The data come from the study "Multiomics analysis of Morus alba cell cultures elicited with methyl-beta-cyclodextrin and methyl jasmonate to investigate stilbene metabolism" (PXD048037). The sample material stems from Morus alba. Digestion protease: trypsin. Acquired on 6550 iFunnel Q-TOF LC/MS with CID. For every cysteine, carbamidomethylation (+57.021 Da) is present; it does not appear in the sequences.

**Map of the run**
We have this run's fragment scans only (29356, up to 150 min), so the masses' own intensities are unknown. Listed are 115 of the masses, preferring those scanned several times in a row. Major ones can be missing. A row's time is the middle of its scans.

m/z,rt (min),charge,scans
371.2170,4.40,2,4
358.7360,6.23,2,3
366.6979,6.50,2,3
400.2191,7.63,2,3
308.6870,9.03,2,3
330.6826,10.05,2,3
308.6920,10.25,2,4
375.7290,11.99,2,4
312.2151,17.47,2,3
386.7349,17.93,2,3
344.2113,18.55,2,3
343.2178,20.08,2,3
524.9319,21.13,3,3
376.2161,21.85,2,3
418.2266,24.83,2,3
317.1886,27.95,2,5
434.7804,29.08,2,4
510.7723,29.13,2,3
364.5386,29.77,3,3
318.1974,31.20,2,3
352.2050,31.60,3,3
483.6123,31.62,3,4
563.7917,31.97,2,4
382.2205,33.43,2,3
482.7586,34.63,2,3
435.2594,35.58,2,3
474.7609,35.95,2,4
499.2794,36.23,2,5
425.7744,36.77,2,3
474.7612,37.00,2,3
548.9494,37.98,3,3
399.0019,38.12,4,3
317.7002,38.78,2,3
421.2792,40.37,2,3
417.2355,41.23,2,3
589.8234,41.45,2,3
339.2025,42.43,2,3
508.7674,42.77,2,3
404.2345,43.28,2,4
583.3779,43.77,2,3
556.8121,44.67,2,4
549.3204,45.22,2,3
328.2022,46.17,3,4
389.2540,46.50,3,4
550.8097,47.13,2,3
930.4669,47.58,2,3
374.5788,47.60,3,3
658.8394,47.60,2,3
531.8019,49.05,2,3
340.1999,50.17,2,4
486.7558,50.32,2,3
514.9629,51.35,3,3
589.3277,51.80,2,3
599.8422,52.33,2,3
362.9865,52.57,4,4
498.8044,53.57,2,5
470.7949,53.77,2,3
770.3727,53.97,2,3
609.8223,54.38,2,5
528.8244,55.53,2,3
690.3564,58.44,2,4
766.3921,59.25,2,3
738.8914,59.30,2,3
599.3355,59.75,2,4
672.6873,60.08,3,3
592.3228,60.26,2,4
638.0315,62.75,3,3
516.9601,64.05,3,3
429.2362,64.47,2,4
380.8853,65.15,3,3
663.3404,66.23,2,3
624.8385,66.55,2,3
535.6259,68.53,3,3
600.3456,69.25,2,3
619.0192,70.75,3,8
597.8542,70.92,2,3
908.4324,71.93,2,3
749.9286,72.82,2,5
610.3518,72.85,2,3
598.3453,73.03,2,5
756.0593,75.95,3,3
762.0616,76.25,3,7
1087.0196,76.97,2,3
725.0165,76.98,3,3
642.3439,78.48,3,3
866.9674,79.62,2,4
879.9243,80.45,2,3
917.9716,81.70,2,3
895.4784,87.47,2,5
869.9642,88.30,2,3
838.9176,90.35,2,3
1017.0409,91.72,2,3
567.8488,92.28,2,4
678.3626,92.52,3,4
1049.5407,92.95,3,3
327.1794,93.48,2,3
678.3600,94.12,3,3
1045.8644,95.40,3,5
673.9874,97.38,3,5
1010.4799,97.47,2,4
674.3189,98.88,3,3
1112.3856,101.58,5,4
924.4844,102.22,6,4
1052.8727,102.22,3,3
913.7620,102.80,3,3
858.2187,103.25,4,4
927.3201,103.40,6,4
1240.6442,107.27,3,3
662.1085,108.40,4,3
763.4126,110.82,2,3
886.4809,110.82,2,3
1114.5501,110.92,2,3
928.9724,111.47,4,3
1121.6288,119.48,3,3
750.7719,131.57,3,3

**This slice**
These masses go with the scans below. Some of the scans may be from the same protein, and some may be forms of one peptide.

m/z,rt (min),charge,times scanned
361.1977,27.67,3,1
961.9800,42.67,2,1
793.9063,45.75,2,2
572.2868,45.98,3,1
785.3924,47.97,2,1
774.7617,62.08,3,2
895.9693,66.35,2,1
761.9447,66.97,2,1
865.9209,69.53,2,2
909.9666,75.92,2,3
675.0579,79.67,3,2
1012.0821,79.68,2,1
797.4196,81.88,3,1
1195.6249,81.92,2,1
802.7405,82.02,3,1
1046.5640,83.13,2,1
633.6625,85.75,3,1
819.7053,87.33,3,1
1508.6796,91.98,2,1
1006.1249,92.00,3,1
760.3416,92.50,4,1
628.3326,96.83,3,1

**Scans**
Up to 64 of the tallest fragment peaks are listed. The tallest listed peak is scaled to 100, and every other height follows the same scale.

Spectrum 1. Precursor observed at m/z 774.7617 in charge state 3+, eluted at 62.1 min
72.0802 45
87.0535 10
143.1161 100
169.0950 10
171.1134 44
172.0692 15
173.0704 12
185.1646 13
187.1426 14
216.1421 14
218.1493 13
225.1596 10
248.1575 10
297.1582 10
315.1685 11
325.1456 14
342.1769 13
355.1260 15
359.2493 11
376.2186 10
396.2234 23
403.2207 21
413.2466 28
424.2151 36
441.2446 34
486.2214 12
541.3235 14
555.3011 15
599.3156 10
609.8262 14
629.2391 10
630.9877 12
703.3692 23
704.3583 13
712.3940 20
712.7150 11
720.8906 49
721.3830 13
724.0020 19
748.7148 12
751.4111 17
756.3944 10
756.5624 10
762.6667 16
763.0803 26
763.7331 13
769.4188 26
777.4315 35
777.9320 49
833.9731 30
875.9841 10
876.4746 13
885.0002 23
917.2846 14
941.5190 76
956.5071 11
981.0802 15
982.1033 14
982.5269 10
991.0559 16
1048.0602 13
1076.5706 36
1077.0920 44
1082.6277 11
Annotation:
m/z 248.1575: y2+ +TK
m/z 376.2186: y3+ +Q
m/z 703.3692: y6+ +PTE
m/z 720.8906: y14++
m/z 777.4315: y15++ +I
m/z 833.9731: y16++ +I
m/z 941.5190: y18++ +NT
m/z 991.0559: y19++ +V
m/z 1048.0602: y20++ +N
m/z 1076.5706: y21++ +G
m/z 171.1134: b2+ +AV
m/z 342.1769: b4+ +GN
m/z 441.2446: b5+ +V
m/z 769.4188: b8+ +NTI
m/z 875.9841: y17-NH3++
m/z 982.5269: y19-NH3++
m/z 325.1456: b4-NH3+
m/z 424.2151: b5-NH3+
m/z 751.4111: b8-H2O+
m/z 143.1161: a2+
m/z 297.1582: int. VNT-H2O
m/z 315.1685: int. VNT
m/z 72.0802: Imm-V
m/z 777.9320: y15++ isotope
Ranking:
  AVGNVNTIIGPALVGKDPTEQTK - 90%

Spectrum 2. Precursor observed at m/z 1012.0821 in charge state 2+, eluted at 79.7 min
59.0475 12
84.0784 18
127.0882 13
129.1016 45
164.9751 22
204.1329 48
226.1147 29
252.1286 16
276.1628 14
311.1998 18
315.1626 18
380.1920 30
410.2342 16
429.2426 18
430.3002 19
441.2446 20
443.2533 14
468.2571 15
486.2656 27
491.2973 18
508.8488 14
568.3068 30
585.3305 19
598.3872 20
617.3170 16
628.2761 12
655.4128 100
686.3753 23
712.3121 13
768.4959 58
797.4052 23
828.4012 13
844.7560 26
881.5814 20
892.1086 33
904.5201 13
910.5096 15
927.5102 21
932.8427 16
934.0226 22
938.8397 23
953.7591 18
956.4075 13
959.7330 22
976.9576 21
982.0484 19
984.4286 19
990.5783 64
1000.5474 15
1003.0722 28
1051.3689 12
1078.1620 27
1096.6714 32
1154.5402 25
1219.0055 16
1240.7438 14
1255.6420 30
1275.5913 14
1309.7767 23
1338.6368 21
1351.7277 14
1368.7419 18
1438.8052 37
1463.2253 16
Annotation:
m/z 204.1329: y2+ +GK
m/z 430.3002: y4+ +LI
m/z 598.3872: y6+ +PA
m/z 655.4128: y7+ +G
m/z 768.4959: y8+ +I
m/z 881.5814: y9+ +I
m/z 1096.6714: y11+ +NT
m/z 1309.7767: y13+ +NV
m/z 1438.8052: y14+ +E
m/z 934.0226: y18++
m/z 486.2656: b5+
m/z 585.3305: b6+ +V
m/z 828.4012: b8+ +EN
m/z 1255.6420: b12+
m/z 1368.7419: b13+ +I
m/z 910.5096: b18++
m/z 226.1147: b3-H2O+
m/z 468.2571: b5-H2O+
m/z 568.3068: b6-NH3+
m/z 1351.7277: b13-NH3+
m/z 129.1016: a2+
m/z 1003.0722: prec-H2O++
m/z 315.1626: int. VNT
m/z 429.2426: int. VSK(+43.01)A
Ranking:
  GVSK(+43.01)AVENVNTIIGPALIGK - 75%

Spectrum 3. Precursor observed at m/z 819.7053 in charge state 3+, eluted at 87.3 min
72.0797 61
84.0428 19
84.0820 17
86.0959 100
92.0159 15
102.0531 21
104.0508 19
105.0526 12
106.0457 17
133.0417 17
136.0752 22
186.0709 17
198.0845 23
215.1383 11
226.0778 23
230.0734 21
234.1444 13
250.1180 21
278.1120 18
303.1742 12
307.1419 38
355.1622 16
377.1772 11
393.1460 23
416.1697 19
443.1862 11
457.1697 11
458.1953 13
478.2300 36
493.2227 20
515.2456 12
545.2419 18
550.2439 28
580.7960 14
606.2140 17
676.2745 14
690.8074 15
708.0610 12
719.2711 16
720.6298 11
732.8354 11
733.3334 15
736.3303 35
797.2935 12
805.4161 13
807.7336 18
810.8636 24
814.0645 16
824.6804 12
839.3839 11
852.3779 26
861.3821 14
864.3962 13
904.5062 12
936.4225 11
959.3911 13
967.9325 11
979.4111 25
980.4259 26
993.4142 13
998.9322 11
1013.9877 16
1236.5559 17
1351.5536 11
Annotation:
m/z 307.1419: y2+ +CK
m/z 493.2227: y3+ +W
m/z 550.2439: y4+ +G
m/z 979.4111: y7+ +NEW
m/z 1236.5559: y10+ +GTV
m/z 1351.5536: y11+ +D
m/z 732.8354: y12++ +L
m/z 736.3303: b6+
m/z 864.3962: b7+ +Q
m/z 852.3779: y14-NH3++
m/z 72.0797: Imm-V
m/z 84.0820: Imm-K-NH3
m/z 86.0959: Imm-L/I
m/z 104.0508: Imm-M
m/z 133.0417: Imm-C(cam)
m/z 136.0752: Imm-Y
m/z 733.3334: y12++ isotope
Ranking:
  IDNYMVQQLDGTVNEWGWCK with an M+1 precursor - 80%
  IDNYMVQQ(+0.98)LDGTVNEWGWCK - 5%

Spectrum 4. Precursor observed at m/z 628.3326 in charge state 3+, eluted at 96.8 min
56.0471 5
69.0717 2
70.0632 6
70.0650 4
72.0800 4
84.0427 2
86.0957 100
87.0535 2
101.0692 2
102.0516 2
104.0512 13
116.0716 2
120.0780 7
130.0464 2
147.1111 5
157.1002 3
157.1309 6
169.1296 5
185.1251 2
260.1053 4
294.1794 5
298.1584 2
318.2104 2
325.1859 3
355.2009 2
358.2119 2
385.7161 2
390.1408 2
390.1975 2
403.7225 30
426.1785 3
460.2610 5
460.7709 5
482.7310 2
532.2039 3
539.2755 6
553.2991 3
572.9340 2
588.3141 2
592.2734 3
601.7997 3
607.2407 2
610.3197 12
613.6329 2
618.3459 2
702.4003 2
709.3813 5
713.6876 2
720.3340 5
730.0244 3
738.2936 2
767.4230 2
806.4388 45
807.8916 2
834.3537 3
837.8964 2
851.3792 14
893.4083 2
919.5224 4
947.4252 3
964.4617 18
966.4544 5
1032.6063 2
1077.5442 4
Annotation:
m/z 147.1111: y1+ +K
m/z 294.1794: y2+ +F
m/z 553.2991: y5+ +AST
m/z 610.3197: y6+ +G
m/z 709.3813: y7+ +V
m/z 355.2009: y7++
m/z 806.4388: y8+ +P
m/z 403.7225: y8++
m/z 919.5224: y9+ +L
m/z 460.2610: y9++
m/z 1032.6063: y10+ +I
m/z 185.1251: b2+ +LA
m/z 720.3340: b6+
m/z 851.3792: b7+ +M
m/z 964.4617: b8+ +I
m/z 1077.5442: b9+ +L
m/z 298.1584: b3-H2O+
m/z 834.3537: b7-NH3+
m/z 947.4252: b8-NH3+
m/z 157.1309: a2+
m/z 260.1053: int. MQ
m/z 325.1859: int. PVGA
m/z 358.2119: int. MIL
m/z 70.0650: Imm-P
m/z 72.0800: Imm-V
m/z 84.0427: Imm-E-H2O
m/z 86.0957: Imm-L/I
m/z 101.0692: Imm-Q
m/z 104.0512: Imm-M
m/z 120.0780: Imm-F
Ranking:
  LAMQEFMILPVGASTFK - 99%

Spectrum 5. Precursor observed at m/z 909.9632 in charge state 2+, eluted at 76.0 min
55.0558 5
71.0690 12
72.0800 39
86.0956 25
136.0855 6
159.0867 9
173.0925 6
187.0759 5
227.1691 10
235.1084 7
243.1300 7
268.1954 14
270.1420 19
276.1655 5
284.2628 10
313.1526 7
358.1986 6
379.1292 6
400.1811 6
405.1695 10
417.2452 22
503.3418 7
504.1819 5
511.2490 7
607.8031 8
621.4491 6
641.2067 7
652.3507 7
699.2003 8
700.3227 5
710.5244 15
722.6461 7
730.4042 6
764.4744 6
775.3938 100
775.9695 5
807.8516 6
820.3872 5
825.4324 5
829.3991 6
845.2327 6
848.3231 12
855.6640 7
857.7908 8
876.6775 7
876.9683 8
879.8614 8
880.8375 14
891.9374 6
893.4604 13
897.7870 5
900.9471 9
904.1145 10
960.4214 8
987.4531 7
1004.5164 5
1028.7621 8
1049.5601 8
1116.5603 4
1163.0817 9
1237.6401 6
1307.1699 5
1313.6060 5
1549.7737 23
Annotation:
m/z 417.2452: y3+ +ELR
m/z 730.4042: y6+ +EAL
m/z 893.4604: y7+ +Y
m/z 1049.5601: y9+ +GV
m/z 1237.6401: y11+ +ST
m/z 1549.7737: y15+
m/z 775.3938: y15++
m/z 270.1420: b3+ +(+27.99)-AAV
m/z 511.2490: b6+ +PSG
m/z 900.9471: prec-H2O++
m/z 400.1811: int. PSGAS
m/z 72.0800: Imm-V
m/z 86.0956: Imm-L/I
Ranking:
  (+27.99)-AAVPSGASTGVYEALELR - 40%

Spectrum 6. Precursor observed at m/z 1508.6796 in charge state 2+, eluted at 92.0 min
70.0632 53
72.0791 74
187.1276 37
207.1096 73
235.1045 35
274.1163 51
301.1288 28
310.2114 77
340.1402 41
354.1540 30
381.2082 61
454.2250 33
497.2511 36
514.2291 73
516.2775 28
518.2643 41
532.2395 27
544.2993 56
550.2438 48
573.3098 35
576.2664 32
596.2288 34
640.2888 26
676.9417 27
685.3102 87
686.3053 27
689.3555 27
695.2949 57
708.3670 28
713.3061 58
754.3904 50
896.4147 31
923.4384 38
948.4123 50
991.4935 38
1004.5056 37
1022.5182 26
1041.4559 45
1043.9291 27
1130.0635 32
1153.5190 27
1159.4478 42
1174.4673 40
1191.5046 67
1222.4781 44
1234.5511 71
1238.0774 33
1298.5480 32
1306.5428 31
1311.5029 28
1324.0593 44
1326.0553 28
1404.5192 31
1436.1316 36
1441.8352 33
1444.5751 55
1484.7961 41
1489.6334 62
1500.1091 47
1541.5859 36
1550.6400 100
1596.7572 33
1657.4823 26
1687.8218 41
Annotation:
m/z 381.2082: y3+ +YAK
m/z 518.2643: y4+ +H
m/z 948.4123: y7+ +DWE
m/z 1191.5046: y9+ +QD
m/z 1550.6400: y12+ +PFD
m/z 1298.5480: y21++
m/z 235.1045: b2+ +SF
m/z 550.2438: b5+ +VSE
m/z 713.3061: b6+ +Y
m/z 923.4384: b8+ +PI
m/z 1022.5182: b9+ +V
m/z 1174.4673: y9-NH3+
m/z 532.2395: b5-H2O+
m/z 695.2949: b6-H2O+
m/z 1004.5056: b9-H2O+
m/z 207.1096: a2+
m/z 685.3102: a6+
m/z 310.2114: int. PIV
m/z 70.0632: Imm-P
m/z 72.0791: Imm-V
Ranking:
  SFVSEYPIVSIEDPFDQDDWEHYAK - 90%

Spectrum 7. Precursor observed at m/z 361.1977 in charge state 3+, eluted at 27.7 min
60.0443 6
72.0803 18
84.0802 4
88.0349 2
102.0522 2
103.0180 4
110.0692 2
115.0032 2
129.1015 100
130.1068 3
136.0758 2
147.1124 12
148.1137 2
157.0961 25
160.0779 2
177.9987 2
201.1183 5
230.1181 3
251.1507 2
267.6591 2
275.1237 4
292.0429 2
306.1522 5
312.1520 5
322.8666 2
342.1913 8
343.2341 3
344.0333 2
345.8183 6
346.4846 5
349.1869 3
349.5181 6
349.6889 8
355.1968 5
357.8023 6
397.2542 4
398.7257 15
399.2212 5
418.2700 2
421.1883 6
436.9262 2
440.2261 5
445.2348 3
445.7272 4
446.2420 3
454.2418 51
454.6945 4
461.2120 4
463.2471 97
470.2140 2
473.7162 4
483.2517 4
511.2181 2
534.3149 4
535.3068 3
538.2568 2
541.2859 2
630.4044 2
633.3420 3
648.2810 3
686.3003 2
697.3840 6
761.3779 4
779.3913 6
Annotation:
m/z 147.1124: y1+ +K
m/z 397.2542: y3+ +HL
m/z 534.3149: y4+ +H
m/z 267.6591: y4++
m/z 697.3840: y5+ +Y
m/z 349.1869: y5++
m/z 398.7257: y6++ +V
m/z 463.2471: y7++ +E
m/z 342.1913: y8+++ +V
m/z 157.0961: b2+ +GV
m/z 454.2418: y7-H2O++
m/z 129.1015: a2+
m/z 355.1968: prec-H2O+++
m/z 251.1507: int. HL
m/z 275.1237: int. HH
m/z 72.0803: Imm-V
m/z 84.0802: Imm-K-NH3
m/z 110.0692: Imm-H
m/z 136.0758: Imm-Y
m/z 130.1068: a2+ isotope
m/z 148.1137: y1+ isotope
Ranking:
  GVEVYHHLK - 99%

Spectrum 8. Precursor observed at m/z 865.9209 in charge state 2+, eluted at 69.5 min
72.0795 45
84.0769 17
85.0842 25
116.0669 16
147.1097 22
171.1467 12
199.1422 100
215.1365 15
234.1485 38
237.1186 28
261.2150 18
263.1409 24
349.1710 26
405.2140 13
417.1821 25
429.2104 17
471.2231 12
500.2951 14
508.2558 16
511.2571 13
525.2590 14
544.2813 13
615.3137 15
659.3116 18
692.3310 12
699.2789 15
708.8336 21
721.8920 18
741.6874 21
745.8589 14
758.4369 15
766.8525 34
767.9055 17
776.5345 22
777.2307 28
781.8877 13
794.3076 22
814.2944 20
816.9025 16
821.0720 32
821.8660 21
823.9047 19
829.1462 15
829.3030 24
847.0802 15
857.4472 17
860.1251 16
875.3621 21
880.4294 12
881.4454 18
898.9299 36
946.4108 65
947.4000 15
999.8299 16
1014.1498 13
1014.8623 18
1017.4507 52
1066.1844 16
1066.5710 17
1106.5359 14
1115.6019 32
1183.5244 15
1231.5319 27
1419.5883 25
Annotation:
m/z 234.1485: y2+ +SK
m/z 349.1710: y3+ +D
m/z 659.3116: y5+ +FY
m/z 875.3621: y7+ +SE
m/z 946.4108: y8+ +A
m/z 1017.4507: y9+ +A
m/z 1231.5319: y11+ +DV
m/z 1419.5883: y13+ +GM
m/z 766.8525: y14++ +I
m/z 199.1422: b2+ +VV
m/z 500.2951: b5+ +IGM
m/z 615.3137: b6+ +D
m/z 171.1467: a2+
m/z 417.1821: int. IGMD
m/z 72.0795: Imm-V
Ranking:
  VVIGMDVAASEFYDSK - 99%

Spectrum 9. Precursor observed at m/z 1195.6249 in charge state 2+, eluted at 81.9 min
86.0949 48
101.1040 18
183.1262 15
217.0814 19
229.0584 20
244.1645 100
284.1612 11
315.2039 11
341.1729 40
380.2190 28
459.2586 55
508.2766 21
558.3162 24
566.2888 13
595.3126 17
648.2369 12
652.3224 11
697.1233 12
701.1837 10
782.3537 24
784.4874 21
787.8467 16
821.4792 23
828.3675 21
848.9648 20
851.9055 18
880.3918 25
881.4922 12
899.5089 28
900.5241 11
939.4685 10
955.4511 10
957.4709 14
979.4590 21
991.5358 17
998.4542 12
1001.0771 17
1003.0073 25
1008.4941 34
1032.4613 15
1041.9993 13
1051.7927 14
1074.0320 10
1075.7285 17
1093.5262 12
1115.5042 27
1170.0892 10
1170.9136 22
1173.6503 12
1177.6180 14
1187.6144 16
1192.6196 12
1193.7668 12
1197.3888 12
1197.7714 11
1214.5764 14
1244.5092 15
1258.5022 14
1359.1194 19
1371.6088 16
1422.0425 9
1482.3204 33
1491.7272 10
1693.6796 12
Annotation:
m/z 244.1645: y2+ +PK
m/z 459.2586: y4+ +TN
m/z 558.3162: y5+ +V
m/z 784.4874: y7+ +LL
m/z 899.5089: y8+ +D
m/z 566.2888: b5+
m/z 880.3918: b8+ +GEQ
m/z 979.4590: b9+ +V
m/z 1491.7272: b14+
m/z 341.1729: y3-NH3+
m/z 881.4922: y8-H2O+
m/z 284.1612: b3-H2O+
m/z 86.0949: Imm-L/I
Ranking:
  LTSEIGEQVQIVGDDLLVTNPK, carrying a sodium ion in place of a proton (+21.982 Da) at an undetermined site - 40%

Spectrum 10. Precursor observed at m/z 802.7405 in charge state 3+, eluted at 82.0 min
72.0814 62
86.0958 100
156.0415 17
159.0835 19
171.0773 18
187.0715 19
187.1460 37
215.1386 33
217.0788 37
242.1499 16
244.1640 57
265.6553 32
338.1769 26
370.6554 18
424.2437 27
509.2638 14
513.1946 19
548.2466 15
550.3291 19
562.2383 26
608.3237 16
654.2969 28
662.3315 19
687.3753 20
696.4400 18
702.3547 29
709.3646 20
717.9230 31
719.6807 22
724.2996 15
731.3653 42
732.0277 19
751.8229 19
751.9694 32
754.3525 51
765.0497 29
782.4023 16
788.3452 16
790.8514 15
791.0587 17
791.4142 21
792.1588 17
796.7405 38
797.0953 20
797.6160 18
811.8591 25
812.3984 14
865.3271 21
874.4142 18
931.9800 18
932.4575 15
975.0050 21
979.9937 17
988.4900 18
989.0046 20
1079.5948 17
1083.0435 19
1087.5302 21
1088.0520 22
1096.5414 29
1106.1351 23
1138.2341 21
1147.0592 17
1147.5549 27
Annotation: none
Ranking: unknown

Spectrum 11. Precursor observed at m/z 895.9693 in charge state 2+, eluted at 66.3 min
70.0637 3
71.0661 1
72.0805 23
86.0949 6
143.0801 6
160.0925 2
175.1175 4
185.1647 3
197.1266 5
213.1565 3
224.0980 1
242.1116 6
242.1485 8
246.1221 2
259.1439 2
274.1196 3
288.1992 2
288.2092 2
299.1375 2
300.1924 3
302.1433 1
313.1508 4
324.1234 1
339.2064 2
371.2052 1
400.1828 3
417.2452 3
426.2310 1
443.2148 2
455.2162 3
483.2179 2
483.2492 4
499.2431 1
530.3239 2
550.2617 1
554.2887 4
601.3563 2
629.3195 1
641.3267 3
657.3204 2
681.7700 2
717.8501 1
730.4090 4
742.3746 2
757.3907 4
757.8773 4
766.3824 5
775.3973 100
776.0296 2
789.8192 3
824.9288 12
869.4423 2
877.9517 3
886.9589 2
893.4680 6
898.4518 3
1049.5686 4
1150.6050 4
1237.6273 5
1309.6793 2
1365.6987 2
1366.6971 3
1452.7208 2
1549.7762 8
Annotation:
m/z 175.1175: y1+ +R
m/z 288.1992: y2+ +L
m/z 417.2452: y3+ +E
m/z 530.3239: y4+ +L
m/z 601.3563: y5+ +A
m/z 730.4090: y6+ +E
m/z 893.4680: y7+ +Y
m/z 1049.5686: y9+ +GV
m/z 1150.6050: y10+ +T
m/z 1237.6273: y11+ +S
m/z 1365.6987: y13+ +GA
m/z 1452.7208: y14+ +S
m/z 1549.7762: y15+ +P
m/z 775.3973: y15++
m/z 824.9288: y16++ +V
m/z 143.0801: b2+ +AA
m/z 242.1485: b3+ +V
m/z 339.2064: b4+ +P
m/z 426.2310: b5+ +S
m/z 483.2492: b6+ +G
m/z 554.2887: b7+ +A
m/z 641.3267: b8+ +S
m/z 742.3746: b9+ +T
m/z 898.4518: b11+ +GV
m/z 717.8501: y14-H2O++
m/z 766.3824: y15-H2O++
m/z 886.9589: prec-H2O++
m/z 197.1266: int. VP
m/z 242.1116: int. PSG
m/z 313.1508: int. PSGA
m/z 400.1828: int. PSGAS
m/z 70.0637: Imm-P
m/z 72.0805: Imm-V
m/z 86.0949: Imm-L/I
m/z 1366.6971: y13+ isotope
Ranking:
  AAVPSGASTGVYEALELR - 99%

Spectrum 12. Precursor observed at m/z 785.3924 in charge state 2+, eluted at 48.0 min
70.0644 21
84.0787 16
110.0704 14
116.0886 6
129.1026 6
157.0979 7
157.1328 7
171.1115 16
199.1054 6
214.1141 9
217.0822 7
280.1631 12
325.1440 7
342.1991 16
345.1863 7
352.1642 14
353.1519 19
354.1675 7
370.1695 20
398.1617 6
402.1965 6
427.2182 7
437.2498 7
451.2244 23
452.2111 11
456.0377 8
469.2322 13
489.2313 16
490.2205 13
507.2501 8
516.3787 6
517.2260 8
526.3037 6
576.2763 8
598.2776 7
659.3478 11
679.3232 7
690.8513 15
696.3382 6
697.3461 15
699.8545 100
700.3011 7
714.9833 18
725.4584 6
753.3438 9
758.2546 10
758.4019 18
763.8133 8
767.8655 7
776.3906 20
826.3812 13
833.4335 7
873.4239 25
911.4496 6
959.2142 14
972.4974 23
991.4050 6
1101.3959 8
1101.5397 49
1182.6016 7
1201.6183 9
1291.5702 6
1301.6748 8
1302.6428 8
Annotation:
m/z 402.1965: y4+
m/z 489.2313: y5+ +S
m/z 659.3478: y7+ +GL
m/z 758.4019: y8+ +V
m/z 873.4239: y9+ +D
m/z 972.4974: y10+ +V
m/z 1101.5397: y11+ +E
m/z 1301.6748: y13+ +TV
m/z 699.8545: y14++ +P
m/z 370.1695: b4+
m/z 469.2322: b5+ +V
m/z 598.2776: b6+ +E
m/z 697.3461: b7+ +V
m/z 911.4496: b9+ +DV
m/z 129.1026: y1-H2O+
m/z 1182.6016: y12-H2O+
m/z 690.8513: y14-H2O++
m/z 352.1642: b4-H2O+
m/z 353.1519: b4-NH3+
m/z 451.2244: b5-H2O+
m/z 452.2111: b5-NH3+
m/z 776.3906: prec-H2O++
m/z 157.0979: int. VG
m/z 171.1115: int. GL
m/z 199.1054: int. PT
m/z 427.2182: int. PTVE
m/z 70.0644: Imm-P
Ranking:
  GNPTVEVDVGLSN(-17.03)GTK - 70%

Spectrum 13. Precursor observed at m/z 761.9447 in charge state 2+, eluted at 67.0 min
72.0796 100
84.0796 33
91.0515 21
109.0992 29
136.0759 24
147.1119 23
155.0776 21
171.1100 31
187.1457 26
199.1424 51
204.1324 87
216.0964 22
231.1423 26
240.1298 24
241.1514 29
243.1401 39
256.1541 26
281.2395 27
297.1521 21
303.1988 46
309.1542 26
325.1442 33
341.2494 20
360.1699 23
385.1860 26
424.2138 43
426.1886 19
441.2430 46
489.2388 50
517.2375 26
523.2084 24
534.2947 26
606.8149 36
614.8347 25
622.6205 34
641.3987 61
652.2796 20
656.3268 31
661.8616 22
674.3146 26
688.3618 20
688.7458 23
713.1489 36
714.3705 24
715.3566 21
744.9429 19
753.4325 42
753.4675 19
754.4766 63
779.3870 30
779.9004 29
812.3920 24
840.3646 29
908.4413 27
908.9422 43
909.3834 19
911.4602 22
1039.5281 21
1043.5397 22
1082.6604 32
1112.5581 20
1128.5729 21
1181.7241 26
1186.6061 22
Annotation:
m/z 147.1119: y1+ +K
m/z 204.1324: y2+ +G
m/z 303.1988: y3+ +V
m/z 641.3987: y7+
m/z 754.4766: y8+ +I
m/z 1082.6604: y11+ +NTI
m/z 1181.7241: y12+ +V
m/z 171.1100: b2+ +AV
m/z 441.2430: b5+ +GNV
m/z 656.3268: b7+ +NT
m/z 325.1442: b4-NH3+
m/z 424.2138: b5-NH3+
m/z 753.4325: prec-NH3++
m/z 72.0796: Imm-V
m/z 84.0796: Imm-K-NH3
Ranking:
  AVGNVNTIIGPALVGK - 90%

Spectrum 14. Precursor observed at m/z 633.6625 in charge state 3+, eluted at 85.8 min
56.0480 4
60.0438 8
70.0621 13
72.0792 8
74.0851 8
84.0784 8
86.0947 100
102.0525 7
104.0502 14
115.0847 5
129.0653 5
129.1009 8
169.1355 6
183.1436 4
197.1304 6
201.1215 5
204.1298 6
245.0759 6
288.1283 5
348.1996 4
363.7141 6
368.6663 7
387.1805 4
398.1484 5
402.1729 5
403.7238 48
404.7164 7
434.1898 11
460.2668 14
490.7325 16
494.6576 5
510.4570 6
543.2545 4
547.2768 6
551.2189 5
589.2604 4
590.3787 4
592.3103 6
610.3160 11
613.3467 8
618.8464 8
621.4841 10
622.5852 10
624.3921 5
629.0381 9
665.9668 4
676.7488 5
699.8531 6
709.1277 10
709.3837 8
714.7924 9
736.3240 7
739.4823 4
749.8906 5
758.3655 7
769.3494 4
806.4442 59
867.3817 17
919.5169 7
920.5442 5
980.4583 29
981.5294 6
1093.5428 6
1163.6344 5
Compared with scan 4, this peptide measures about 15.99 Da heavier. The peaks in common include scan 4's y6+, y7+, y8+, y8++, y9+ and y9++. Moved by the same mass: that scan's b6+ to 736.3240, b7+ to 867.3817, b8+ to 980.4583, b9+ to 1093.5428.
Annotation:
m/z 610.3160: y6+
m/z 709.3837: y7+ +V
m/z 806.4442: y8+ +P
m/z 403.7238: y8++
m/z 919.5169: y9+ +L
m/z 460.2668: y9++
m/z 1163.6344: y11+ +MI
m/z 589.2604: b5+
m/z 736.3240: b6+ +F
m/z 867.3817: b7+ +M
m/z 980.4583: b8+ +I
m/z 1093.5428: b9+ +L
m/z 129.1009: y1-H2O+
m/z 592.3103: y6-H2O+
m/z 129.0653: int. GA
m/z 60.0438: Imm-S
m/z 72.0792: Imm-V
m/z 86.0947: Imm-L/I
m/z 104.0502: Imm-M
Ranking:
  LAM(+15.99)QEFMILPVGASTFK - 90%

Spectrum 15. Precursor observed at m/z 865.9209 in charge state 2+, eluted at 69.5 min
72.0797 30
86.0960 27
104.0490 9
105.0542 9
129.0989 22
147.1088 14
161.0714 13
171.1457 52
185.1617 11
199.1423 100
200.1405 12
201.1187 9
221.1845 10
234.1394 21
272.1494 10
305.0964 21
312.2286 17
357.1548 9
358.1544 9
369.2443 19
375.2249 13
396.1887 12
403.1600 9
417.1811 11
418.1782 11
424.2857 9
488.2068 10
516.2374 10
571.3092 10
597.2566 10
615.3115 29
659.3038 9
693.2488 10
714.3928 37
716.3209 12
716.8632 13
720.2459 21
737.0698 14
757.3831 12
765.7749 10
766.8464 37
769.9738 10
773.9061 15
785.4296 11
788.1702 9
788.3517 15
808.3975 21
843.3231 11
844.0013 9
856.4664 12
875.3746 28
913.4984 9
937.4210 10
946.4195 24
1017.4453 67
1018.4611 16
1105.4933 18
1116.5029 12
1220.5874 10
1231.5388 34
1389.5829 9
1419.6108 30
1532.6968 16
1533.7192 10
Same precursor as scan 8 and at about the same time. Recurring here: that scan's b6+, y5+, y7+, y8+, y9+, y11+, y13+ and y14++.
Annotation:
m/z 659.3038: y5+
m/z 788.3517: y6+ +E
m/z 875.3746: y7+ +S
m/z 946.4195: y8+ +A
m/z 1017.4453: y9+ +A
m/z 1116.5029: y10+ +V
m/z 1231.5388: y11+ +D
m/z 1419.6108: y13+ +GM
m/z 1532.6968: y14+ +I
m/z 766.8464: y14++
m/z 199.1423: b2+ +VV
m/z 312.2286: b3+ +I
m/z 369.2443: b4+ +G
m/z 615.3115: b6+ +MD
m/z 714.3928: b7+ +V
m/z 785.4296: b8+ +A
m/z 856.4664: b9+ +A
m/z 417.1811: int. IGMD
m/z 72.0797: Imm-V
m/z 86.0960: Imm-L/I
Ranking:
  VVIGMDVAASEFYDSK - 99%

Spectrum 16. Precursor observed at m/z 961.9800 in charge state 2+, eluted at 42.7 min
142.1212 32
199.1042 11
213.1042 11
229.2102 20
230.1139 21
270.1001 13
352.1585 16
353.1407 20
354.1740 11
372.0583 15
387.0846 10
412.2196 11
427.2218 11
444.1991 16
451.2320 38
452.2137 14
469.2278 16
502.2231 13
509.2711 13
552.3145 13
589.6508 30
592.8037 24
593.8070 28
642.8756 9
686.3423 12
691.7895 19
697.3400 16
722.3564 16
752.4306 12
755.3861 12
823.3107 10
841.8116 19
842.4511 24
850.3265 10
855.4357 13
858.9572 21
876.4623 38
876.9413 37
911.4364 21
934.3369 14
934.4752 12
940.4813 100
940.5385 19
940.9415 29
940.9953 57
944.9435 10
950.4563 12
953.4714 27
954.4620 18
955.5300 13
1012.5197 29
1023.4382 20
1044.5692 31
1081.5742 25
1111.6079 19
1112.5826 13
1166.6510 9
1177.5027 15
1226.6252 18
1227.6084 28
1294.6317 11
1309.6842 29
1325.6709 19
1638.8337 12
Annotation:
m/z 755.3861: y6+
m/z 1012.5197: y9+ +GLS
m/z 1111.6079: y10+ +V
m/z 1226.6252: y11+ +D
m/z 1325.6709: y12+ +V
m/z 876.4623: y16++
m/z 469.2278: b5+
m/z 697.3400: b7+ +EV
m/z 911.4364: b9+ +DV
m/z 352.1585: b4-H2O+
m/z 353.1407: b4-NH3+
m/z 451.2320: b5-H2O+
m/z 452.2137: b5-NH3+
m/z 950.4563: b10-H2O+
m/z 953.4714: prec-NH3++
Ranking:
  GNPTVEVDVGLSNGTK(+43.01)HR - 35%

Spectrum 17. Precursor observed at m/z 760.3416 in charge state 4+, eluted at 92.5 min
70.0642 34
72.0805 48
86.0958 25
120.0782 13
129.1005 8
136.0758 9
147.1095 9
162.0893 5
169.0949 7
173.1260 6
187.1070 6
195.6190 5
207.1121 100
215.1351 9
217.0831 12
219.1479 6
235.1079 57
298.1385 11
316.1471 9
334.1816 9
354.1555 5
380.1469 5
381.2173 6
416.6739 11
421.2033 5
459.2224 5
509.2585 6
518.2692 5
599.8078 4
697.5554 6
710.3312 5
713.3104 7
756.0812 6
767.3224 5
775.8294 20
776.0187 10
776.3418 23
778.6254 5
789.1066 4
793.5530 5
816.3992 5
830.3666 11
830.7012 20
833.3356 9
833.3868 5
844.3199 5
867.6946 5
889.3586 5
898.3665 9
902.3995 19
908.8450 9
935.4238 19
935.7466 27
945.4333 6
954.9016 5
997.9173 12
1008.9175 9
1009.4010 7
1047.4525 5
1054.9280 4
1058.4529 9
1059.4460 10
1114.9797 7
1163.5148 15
Compared with scan 6, this peptide measures about 21.99 Da heavier. The peaks in common include scan 6's b2+, b6+, y3+ and y4+.
Annotation:
m/z 381.2173: y3+ +YAK
m/z 518.2692: y4+ +H
m/z 833.3868: y6+ +WE
m/z 775.8294: y12++
m/z 833.3356: y13++ +D
m/z 908.8450: y14++ +E(+21.98)
m/z 1008.9175: y16++ +SI
m/z 1058.4529: y17++ +V
m/z 1114.9797: y18++ +I
m/z 1163.5148: y19++ +P
m/z 776.0187: y19+++
m/z 830.3666: y20+++ +Y
m/z 902.3995: y22+++ +SE
m/z 935.4238: y23+++ +V
m/z 235.1079: b2+ +SF
m/z 334.1816: b3+ +V
m/z 421.2033: b4+ +S
m/z 713.3104: b6+ +EY
m/z 129.1005: y1-H2O+
m/z 767.3224: y12-NH3++
m/z 207.1121: a2+
m/z 756.0812: prec-NH3++++
m/z 169.0949: int. VS-H2O
m/z 187.1070: int. VS
m/z 217.0831: int. SE
m/z 298.1385: int. VSE-H2O
m/z 316.1471: int. VSE
m/z 380.1469: int. SEY
m/z 70.0642: Imm-P
m/z 72.0805: Imm-V
m/z 86.0958: Imm-L/I
m/z 120.0782: Imm-F
m/z 136.0758: Imm-Y
m/z 830.7012: y20+++ isotope
Ranking:
  SFVSEYPIVSIEDPFDQDDWEHYAK with a sodium ion in place of a proton (+21.982 Da); the site is not settled - 90%

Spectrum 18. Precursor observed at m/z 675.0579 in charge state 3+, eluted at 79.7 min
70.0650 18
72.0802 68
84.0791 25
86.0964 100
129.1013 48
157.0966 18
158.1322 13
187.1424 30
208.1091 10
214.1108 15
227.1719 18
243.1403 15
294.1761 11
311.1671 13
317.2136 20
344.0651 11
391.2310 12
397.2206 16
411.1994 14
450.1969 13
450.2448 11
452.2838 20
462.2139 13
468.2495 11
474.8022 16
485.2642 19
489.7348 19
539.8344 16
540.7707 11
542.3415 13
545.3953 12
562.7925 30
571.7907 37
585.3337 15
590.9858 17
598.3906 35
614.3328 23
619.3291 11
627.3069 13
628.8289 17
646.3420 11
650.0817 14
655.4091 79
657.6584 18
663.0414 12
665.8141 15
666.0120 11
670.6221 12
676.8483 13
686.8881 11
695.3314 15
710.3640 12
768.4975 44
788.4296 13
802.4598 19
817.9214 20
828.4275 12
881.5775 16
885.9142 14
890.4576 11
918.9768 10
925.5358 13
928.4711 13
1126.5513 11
Annotation:
m/z 317.2136: y3+ +IGK
m/z 598.3906: y6+ +PAL
m/z 655.4091: y7+ +G
m/z 768.4975: y8+ +I
m/z 881.5775: y9+ +I
m/z 157.0966: b2+ +GV
m/z 585.3337: b6+
m/z 828.4275: b8+ +EN
m/z 571.7907: b11++ +VNT
m/z 539.8344: y11-H2O++
m/z 397.2206: b4-H2O+
m/z 468.2495: b5-H2O+
m/z 562.7925: b11-H2O++
m/z 619.3291: b12-H2O++
m/z 788.4296: b16-H2O++
m/z 129.1013: a2+
m/z 452.2838: int. PALIG
m/z 70.0650: Imm-P
m/z 72.0802: Imm-V
m/z 84.0791: Imm-K-NH3
m/z 86.0964: Imm-L/I
Ranking:
  GVSK(+43.01)AVENVNTIIGPALIGK - 35%

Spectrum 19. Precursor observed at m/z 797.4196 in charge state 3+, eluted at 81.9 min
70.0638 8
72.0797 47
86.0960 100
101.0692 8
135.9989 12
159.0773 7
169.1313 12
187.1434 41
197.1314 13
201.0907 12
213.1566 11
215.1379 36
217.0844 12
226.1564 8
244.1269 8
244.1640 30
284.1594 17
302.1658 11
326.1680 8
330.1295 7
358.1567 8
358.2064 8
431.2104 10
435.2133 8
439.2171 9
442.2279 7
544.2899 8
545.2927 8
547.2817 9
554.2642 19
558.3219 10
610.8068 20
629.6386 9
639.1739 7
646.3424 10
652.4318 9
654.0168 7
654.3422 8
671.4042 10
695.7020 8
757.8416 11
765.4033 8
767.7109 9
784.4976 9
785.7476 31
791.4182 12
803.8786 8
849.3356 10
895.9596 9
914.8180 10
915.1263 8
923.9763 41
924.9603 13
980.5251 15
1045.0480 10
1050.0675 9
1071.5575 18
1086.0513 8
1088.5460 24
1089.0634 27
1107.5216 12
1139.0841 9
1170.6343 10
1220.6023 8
Annotation:
m/z 244.1640: y2+ +PK
m/z 358.2064: y3+ +N
m/z 558.3219: y5+ +VT
m/z 671.4042: y6+ +L
m/z 784.4976: y7+ +L
m/z 1071.5575: y10+ +GDD
m/z 1170.6343: y11+ +V
m/z 923.9763: y17++
m/z 980.5251: y18++ +I
m/z 1045.0480: y19++ +E
m/z 1088.5460: y20++ +S
m/z 1139.0841: y21++ +T
m/z 215.1379: b2+ +LT
m/z 302.1658: b3+ +S
m/z 431.2104: b4+ +E
m/z 544.2899: b5+ +I
m/z 1107.5216: b10+
m/z 1220.6023: b11+ +I
m/z 442.2279: y4-NH3+
m/z 197.1314: b2-H2O+
m/z 284.1594: b3-H2O+
m/z 187.1434: a2+
m/z 791.4182: prec-H2O+++
m/z 213.1566: int. IV
m/z 70.0638: Imm-P
m/z 72.0797: Imm-V
m/z 86.0960: Imm-L/I
m/z 101.0692: Imm-Q
Ranking:
  LTSEIGEQVQIVGDDLLVTNPK and a sodium ion in place of a proton (+21.982 Da), position not fixed by the fragments - 90%

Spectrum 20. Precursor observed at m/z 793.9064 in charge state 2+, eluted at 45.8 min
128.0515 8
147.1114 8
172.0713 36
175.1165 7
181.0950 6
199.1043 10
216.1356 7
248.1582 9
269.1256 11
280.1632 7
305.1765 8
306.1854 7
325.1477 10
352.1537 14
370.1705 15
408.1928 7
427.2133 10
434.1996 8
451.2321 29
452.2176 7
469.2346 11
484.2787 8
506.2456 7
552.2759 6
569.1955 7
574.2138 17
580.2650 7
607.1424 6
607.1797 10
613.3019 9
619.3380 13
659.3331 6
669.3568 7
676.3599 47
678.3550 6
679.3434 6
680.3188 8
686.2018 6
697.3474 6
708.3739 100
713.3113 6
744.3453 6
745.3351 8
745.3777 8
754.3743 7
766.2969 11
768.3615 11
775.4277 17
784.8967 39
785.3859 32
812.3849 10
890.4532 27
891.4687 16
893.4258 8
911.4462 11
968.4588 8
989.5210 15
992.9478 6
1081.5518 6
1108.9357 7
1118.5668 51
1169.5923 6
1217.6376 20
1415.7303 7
Annotation:
m/z 147.1114: y1+ +K
m/z 248.1582: y2+ +T
m/z 305.1765: y3+ +G
m/z 619.3380: y6+ +LSN
m/z 676.3599: y7+ +G
m/z 775.4277: y8+ +V
m/z 890.4532: y9+ +D
m/z 989.5210: y10+ +V
m/z 1118.5668: y11+ +E
m/z 1217.6376: y12+ +V
m/z 1415.7303: y14+ +PT
m/z 708.3739: y14++
m/z 172.0713: b2+ +GN
m/z 269.1256: b3+ +P
m/z 370.1705: b4+ +T
m/z 469.2346: b5+ +V
m/z 697.3474: b7+ +EV
m/z 812.3849: b8+ +D
m/z 911.4462: b9+ +V
m/z 968.4588: b10+ +G
m/z 1081.5518: b11+ +L
m/z 659.3331: y7-NH3+
m/z 451.2321: b5-H2O+
m/z 452.2176: b5-NH3+
m/z 580.2650: b6-H2O+
m/z 679.3434: b7-H2O+
m/z 680.3188: b7-NH3+
m/z 893.4258: b9-H2O+
m/z 669.3568: a7+
m/z 784.8967: prec-H2O++
m/z 785.3859: prec-NH3++
Ranking:
  GNPTVEVDVGLSNGTK - 99%

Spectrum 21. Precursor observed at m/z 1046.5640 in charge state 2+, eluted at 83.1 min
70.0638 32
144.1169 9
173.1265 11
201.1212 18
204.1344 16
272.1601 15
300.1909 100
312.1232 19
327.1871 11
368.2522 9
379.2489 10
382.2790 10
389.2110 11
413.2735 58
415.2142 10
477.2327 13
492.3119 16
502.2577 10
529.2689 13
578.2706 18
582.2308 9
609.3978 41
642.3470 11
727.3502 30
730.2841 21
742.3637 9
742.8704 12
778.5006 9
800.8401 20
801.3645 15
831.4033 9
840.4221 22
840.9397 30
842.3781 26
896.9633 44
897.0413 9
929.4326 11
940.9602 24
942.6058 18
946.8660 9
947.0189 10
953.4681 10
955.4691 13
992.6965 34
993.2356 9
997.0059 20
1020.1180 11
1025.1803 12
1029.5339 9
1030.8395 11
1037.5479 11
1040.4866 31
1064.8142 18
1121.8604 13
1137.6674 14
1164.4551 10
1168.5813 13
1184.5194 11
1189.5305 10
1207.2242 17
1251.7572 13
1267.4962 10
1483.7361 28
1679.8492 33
Annotation:
m/z 389.2110: y4+
m/z 727.3502: y8+
m/z 842.3781: y9+ +N(+0.98)
m/z 955.4691: y10+ +I
m/z 1168.5813: y12+ +NV
m/z 1483.7361: y15+ +PAF
m/z 742.3637: y15++
m/z 1679.8492: y17+ +PV
m/z 840.4221: y17++
m/z 896.9633: y18++ +L
m/z 201.1212: b2+ +SL
m/z 300.1909: b3+ +V
m/z 413.2735: b4+ +L
m/z 609.3978: b6+ +PV
m/z 1137.6674: b11+
m/z 492.3119: b5-H2O+
m/z 173.1265: a2+
m/z 1037.5479: prec-H2O++
m/z 70.0638: Imm-P
m/z 742.8704: y15++ isotope
Ranking:
  SLVLPVPAFNVIN(+0.98)GGSHAGNK - 90%

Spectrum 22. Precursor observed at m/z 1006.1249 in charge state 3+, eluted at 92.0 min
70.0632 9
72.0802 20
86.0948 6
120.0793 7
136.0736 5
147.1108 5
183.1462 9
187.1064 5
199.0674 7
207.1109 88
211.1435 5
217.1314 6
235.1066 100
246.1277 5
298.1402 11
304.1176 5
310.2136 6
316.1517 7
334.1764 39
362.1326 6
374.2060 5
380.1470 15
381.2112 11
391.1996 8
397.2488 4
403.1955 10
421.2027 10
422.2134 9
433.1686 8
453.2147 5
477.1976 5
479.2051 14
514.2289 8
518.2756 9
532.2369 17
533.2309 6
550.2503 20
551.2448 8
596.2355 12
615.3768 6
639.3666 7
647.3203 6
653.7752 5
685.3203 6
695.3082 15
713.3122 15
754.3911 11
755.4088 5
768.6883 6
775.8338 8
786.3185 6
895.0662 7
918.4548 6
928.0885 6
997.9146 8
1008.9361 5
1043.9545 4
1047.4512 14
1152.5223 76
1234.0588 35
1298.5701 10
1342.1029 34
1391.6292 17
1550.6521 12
The same neutral mass as scan 6, in a different charge state and at about the same time. Shared peaks include scan 6's b2+, b5+, b6+, y3+, y4+, y12+ and y21++.
Annotation:
m/z 147.1108: y1+ +K
m/z 381.2112: y3+ +YA
m/z 518.2756: y4+ +H
m/z 647.3203: y5+ +E
m/z 532.2369: y8++ +DDW
m/z 653.7752: y10++ +DQ
m/z 1550.6521: y12+ +PF
m/z 775.8338: y12++
m/z 997.9146: y16++
m/z 1047.4512: y17++ +V
m/z 1152.5223: y19++ +PI
m/z 1234.0588: y20++ +Y
m/z 1298.5701: y21++ +E
m/z 1342.1029: y22++ +S
m/z 895.0662: y22+++
m/z 1391.6292: y23++ +V
m/z 928.0885: y23+++
m/z 235.1066: b2+ +SF
m/z 334.1764: b3+ +V
m/z 421.2027: b4+ +S
m/z 550.2503: b5+ +E
m/z 713.3122: b6+ +Y
m/z 403.1955: b4-H2O+
m/z 695.3082: b6-H2O+
m/z 207.1109: a2+
m/z 685.3203: a6+
m/z 187.1064: int. VS
m/z 211.1435: int. PI
m/z 298.1402: int. VSE-H2O
m/z 310.2136: int. PIV
m/z 316.1517: int. VSE
m/z 362.1326: int. SEY-H2O
m/z 374.2060: int. YPI
m/z 380.1470: int. SEY
m/z 477.1976: int. SEYP
m/z 639.3666: int. PIVSIE
m/z 70.0632: Imm-P
m/z 72.0802: Imm-V
m/z 86.0948: Imm-L/I
m/z 120.0793: Imm-F
m/z 136.0736: Imm-Y
Ranking:
  SFVSEYPIVSIEDPFDQDDWEHYAK - 99%

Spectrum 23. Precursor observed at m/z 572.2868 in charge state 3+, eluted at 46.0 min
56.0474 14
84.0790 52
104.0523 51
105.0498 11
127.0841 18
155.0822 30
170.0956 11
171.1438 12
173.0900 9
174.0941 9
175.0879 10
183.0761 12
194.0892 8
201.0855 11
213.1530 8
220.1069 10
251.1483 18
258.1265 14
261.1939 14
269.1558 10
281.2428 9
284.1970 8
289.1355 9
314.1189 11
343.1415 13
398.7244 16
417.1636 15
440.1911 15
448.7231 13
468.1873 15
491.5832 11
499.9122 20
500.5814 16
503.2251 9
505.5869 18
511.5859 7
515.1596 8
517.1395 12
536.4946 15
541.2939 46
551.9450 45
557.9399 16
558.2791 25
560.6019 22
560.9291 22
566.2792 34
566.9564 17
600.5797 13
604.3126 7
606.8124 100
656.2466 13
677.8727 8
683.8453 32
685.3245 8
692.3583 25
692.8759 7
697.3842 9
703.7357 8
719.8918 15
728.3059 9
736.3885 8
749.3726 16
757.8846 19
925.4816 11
Annotation:
m/z 398.7244: y6++
m/z 925.4816: y7+ +E
m/z 541.2939: y9++ +GV
m/z 606.8124: y10++ +M
m/z 692.3583: y11++ +K(+43.01)
m/z 757.8846: y12++ +M
m/z 505.5869: y12+++
m/z 201.0855: b2+ +EA
m/z 503.2251: b4+ +MK(+43.01)
m/z 683.8453: y11-NH3++
m/z 749.3726: y12-NH3++
m/z 183.0761: b2-H2O+
m/z 314.1189: b3-H2O+
m/z 173.0900: a2+
m/z 566.2792: prec-H2O+++
m/z 84.0790: Imm-K-NH3
m/z 104.0523: Imm-M
Ranking:
  EAMK(+43.01)MGVEVYHHLK - 90%

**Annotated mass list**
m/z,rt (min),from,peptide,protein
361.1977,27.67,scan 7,GVEVYHHLK,phosphopyruvate hydratase (W9RDF9)
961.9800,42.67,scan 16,GNPTVEVDVGLSNGTK(+43.01)HR (only a guess),"phosphopyruvate hydratase (W9RDF9), if the peptide is right"
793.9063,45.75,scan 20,GNPTVEVDVGLSNGTK,phosphopyruvate hydratase (W9RDF9)
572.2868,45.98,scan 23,EAMK(+43.01)MGVEVYHHLK,phosphopyruvate hydratase (W9RDF9)
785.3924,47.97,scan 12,GNPTVEVDVGLSN(-17.03)GTK (uncertain),"phosphopyruvate hydratase (W9RDF9), if the peptide is right"
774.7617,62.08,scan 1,AVGNVNTIIGPALVGKDPTEQTK,a variant or close relative of phosphopyruvate hydratase (W9RDF9)
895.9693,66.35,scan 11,AAVPSGASTGVYEALELR,phosphopyruvate hydratase (W9RDF9)
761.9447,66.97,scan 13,AVGNVNTIIGPALVGK,a variant or close relative of phosphopyruvate hydratase (W9RDF9)
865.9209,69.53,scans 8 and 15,VVIGMDVAASEFYDSK,a variant or close relative of phosphopyruvate hydratase (W9RDF9)
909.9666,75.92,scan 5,(+27.99)-AAVPSGASTGVYEALELR (only a guess),"phosphopyruvate hydratase (W9RDF9), if the peptide is right"
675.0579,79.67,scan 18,GVSK(+43.01)AVENVNTIIGPALIGK (only a guess),"phosphopyruvate hydratase (W9RDF9), if the peptide is right"
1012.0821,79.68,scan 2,GVSK(+43.01)AVENVNTIIGPALIGK (uncertain),"phosphopyruvate hydratase (W9RDF9), if the peptide is right"
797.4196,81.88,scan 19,"LTSEIGEQVQIVGDDLLVTNPK, carrying a sodium ion in place of a proton (+21.982 Da) at an undetermined site",phosphopyruvate hydratase (W9RDF9)
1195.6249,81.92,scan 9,LTSEIGEQVQIVGDDLLVTNPK with a sodium ion in place of a proton (+21.982 Da) (unlocalised) (only a guess),"phosphopyruvate hydratase (W9RDF9), if the peptide is right"
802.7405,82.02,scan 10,unknown,-
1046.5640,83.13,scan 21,SLVLPVPAFNVIN(+0.98)GGSHAGNK,phosphopyruvate hydratase (W9RDF9)
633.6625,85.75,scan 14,LAM(+15.99)QEFMILPVGASTFK,phosphopyruvate hydratase (W9RDF9)
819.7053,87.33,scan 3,IDNYMVQQLDGTVNEWGWCK with an M+1 precursor (uncertain),a variant or close relative of phosphopyruvate hydratase (W9RDF9)
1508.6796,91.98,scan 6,SFVSEYPIVSIEDPFDQDDWEHYAK,phosphopyruvate hydratase (W9RDF9)
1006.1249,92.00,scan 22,SFVSEYPIVSIEDPFDQDDWEHYAK,phosphopyruvate hydratase (W9RDF9)
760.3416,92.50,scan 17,SFVSEYPIVSIEDPFDQDDWEHYAK with a sodium ion in place of a proton (+21.982 Da) (unlocalised),phosphopyruvate hydratase (W9RDF9)
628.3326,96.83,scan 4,LAMQEFMILPVGASTFK,phosphopyruvate hydratase (W9RDF9)

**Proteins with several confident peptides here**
- Scans 1, 3, 4, 6, 7, 8, 11, 13, 14, 15, 17, 19, 20, 21, 22 and 23: 12 peptides of phosphopyruvate hydratase (L484_003561, W9RDF9, Morus notabilis) or of its close relatives. Scans 2, 5, 9, 12, 16 and 18 may belong here too.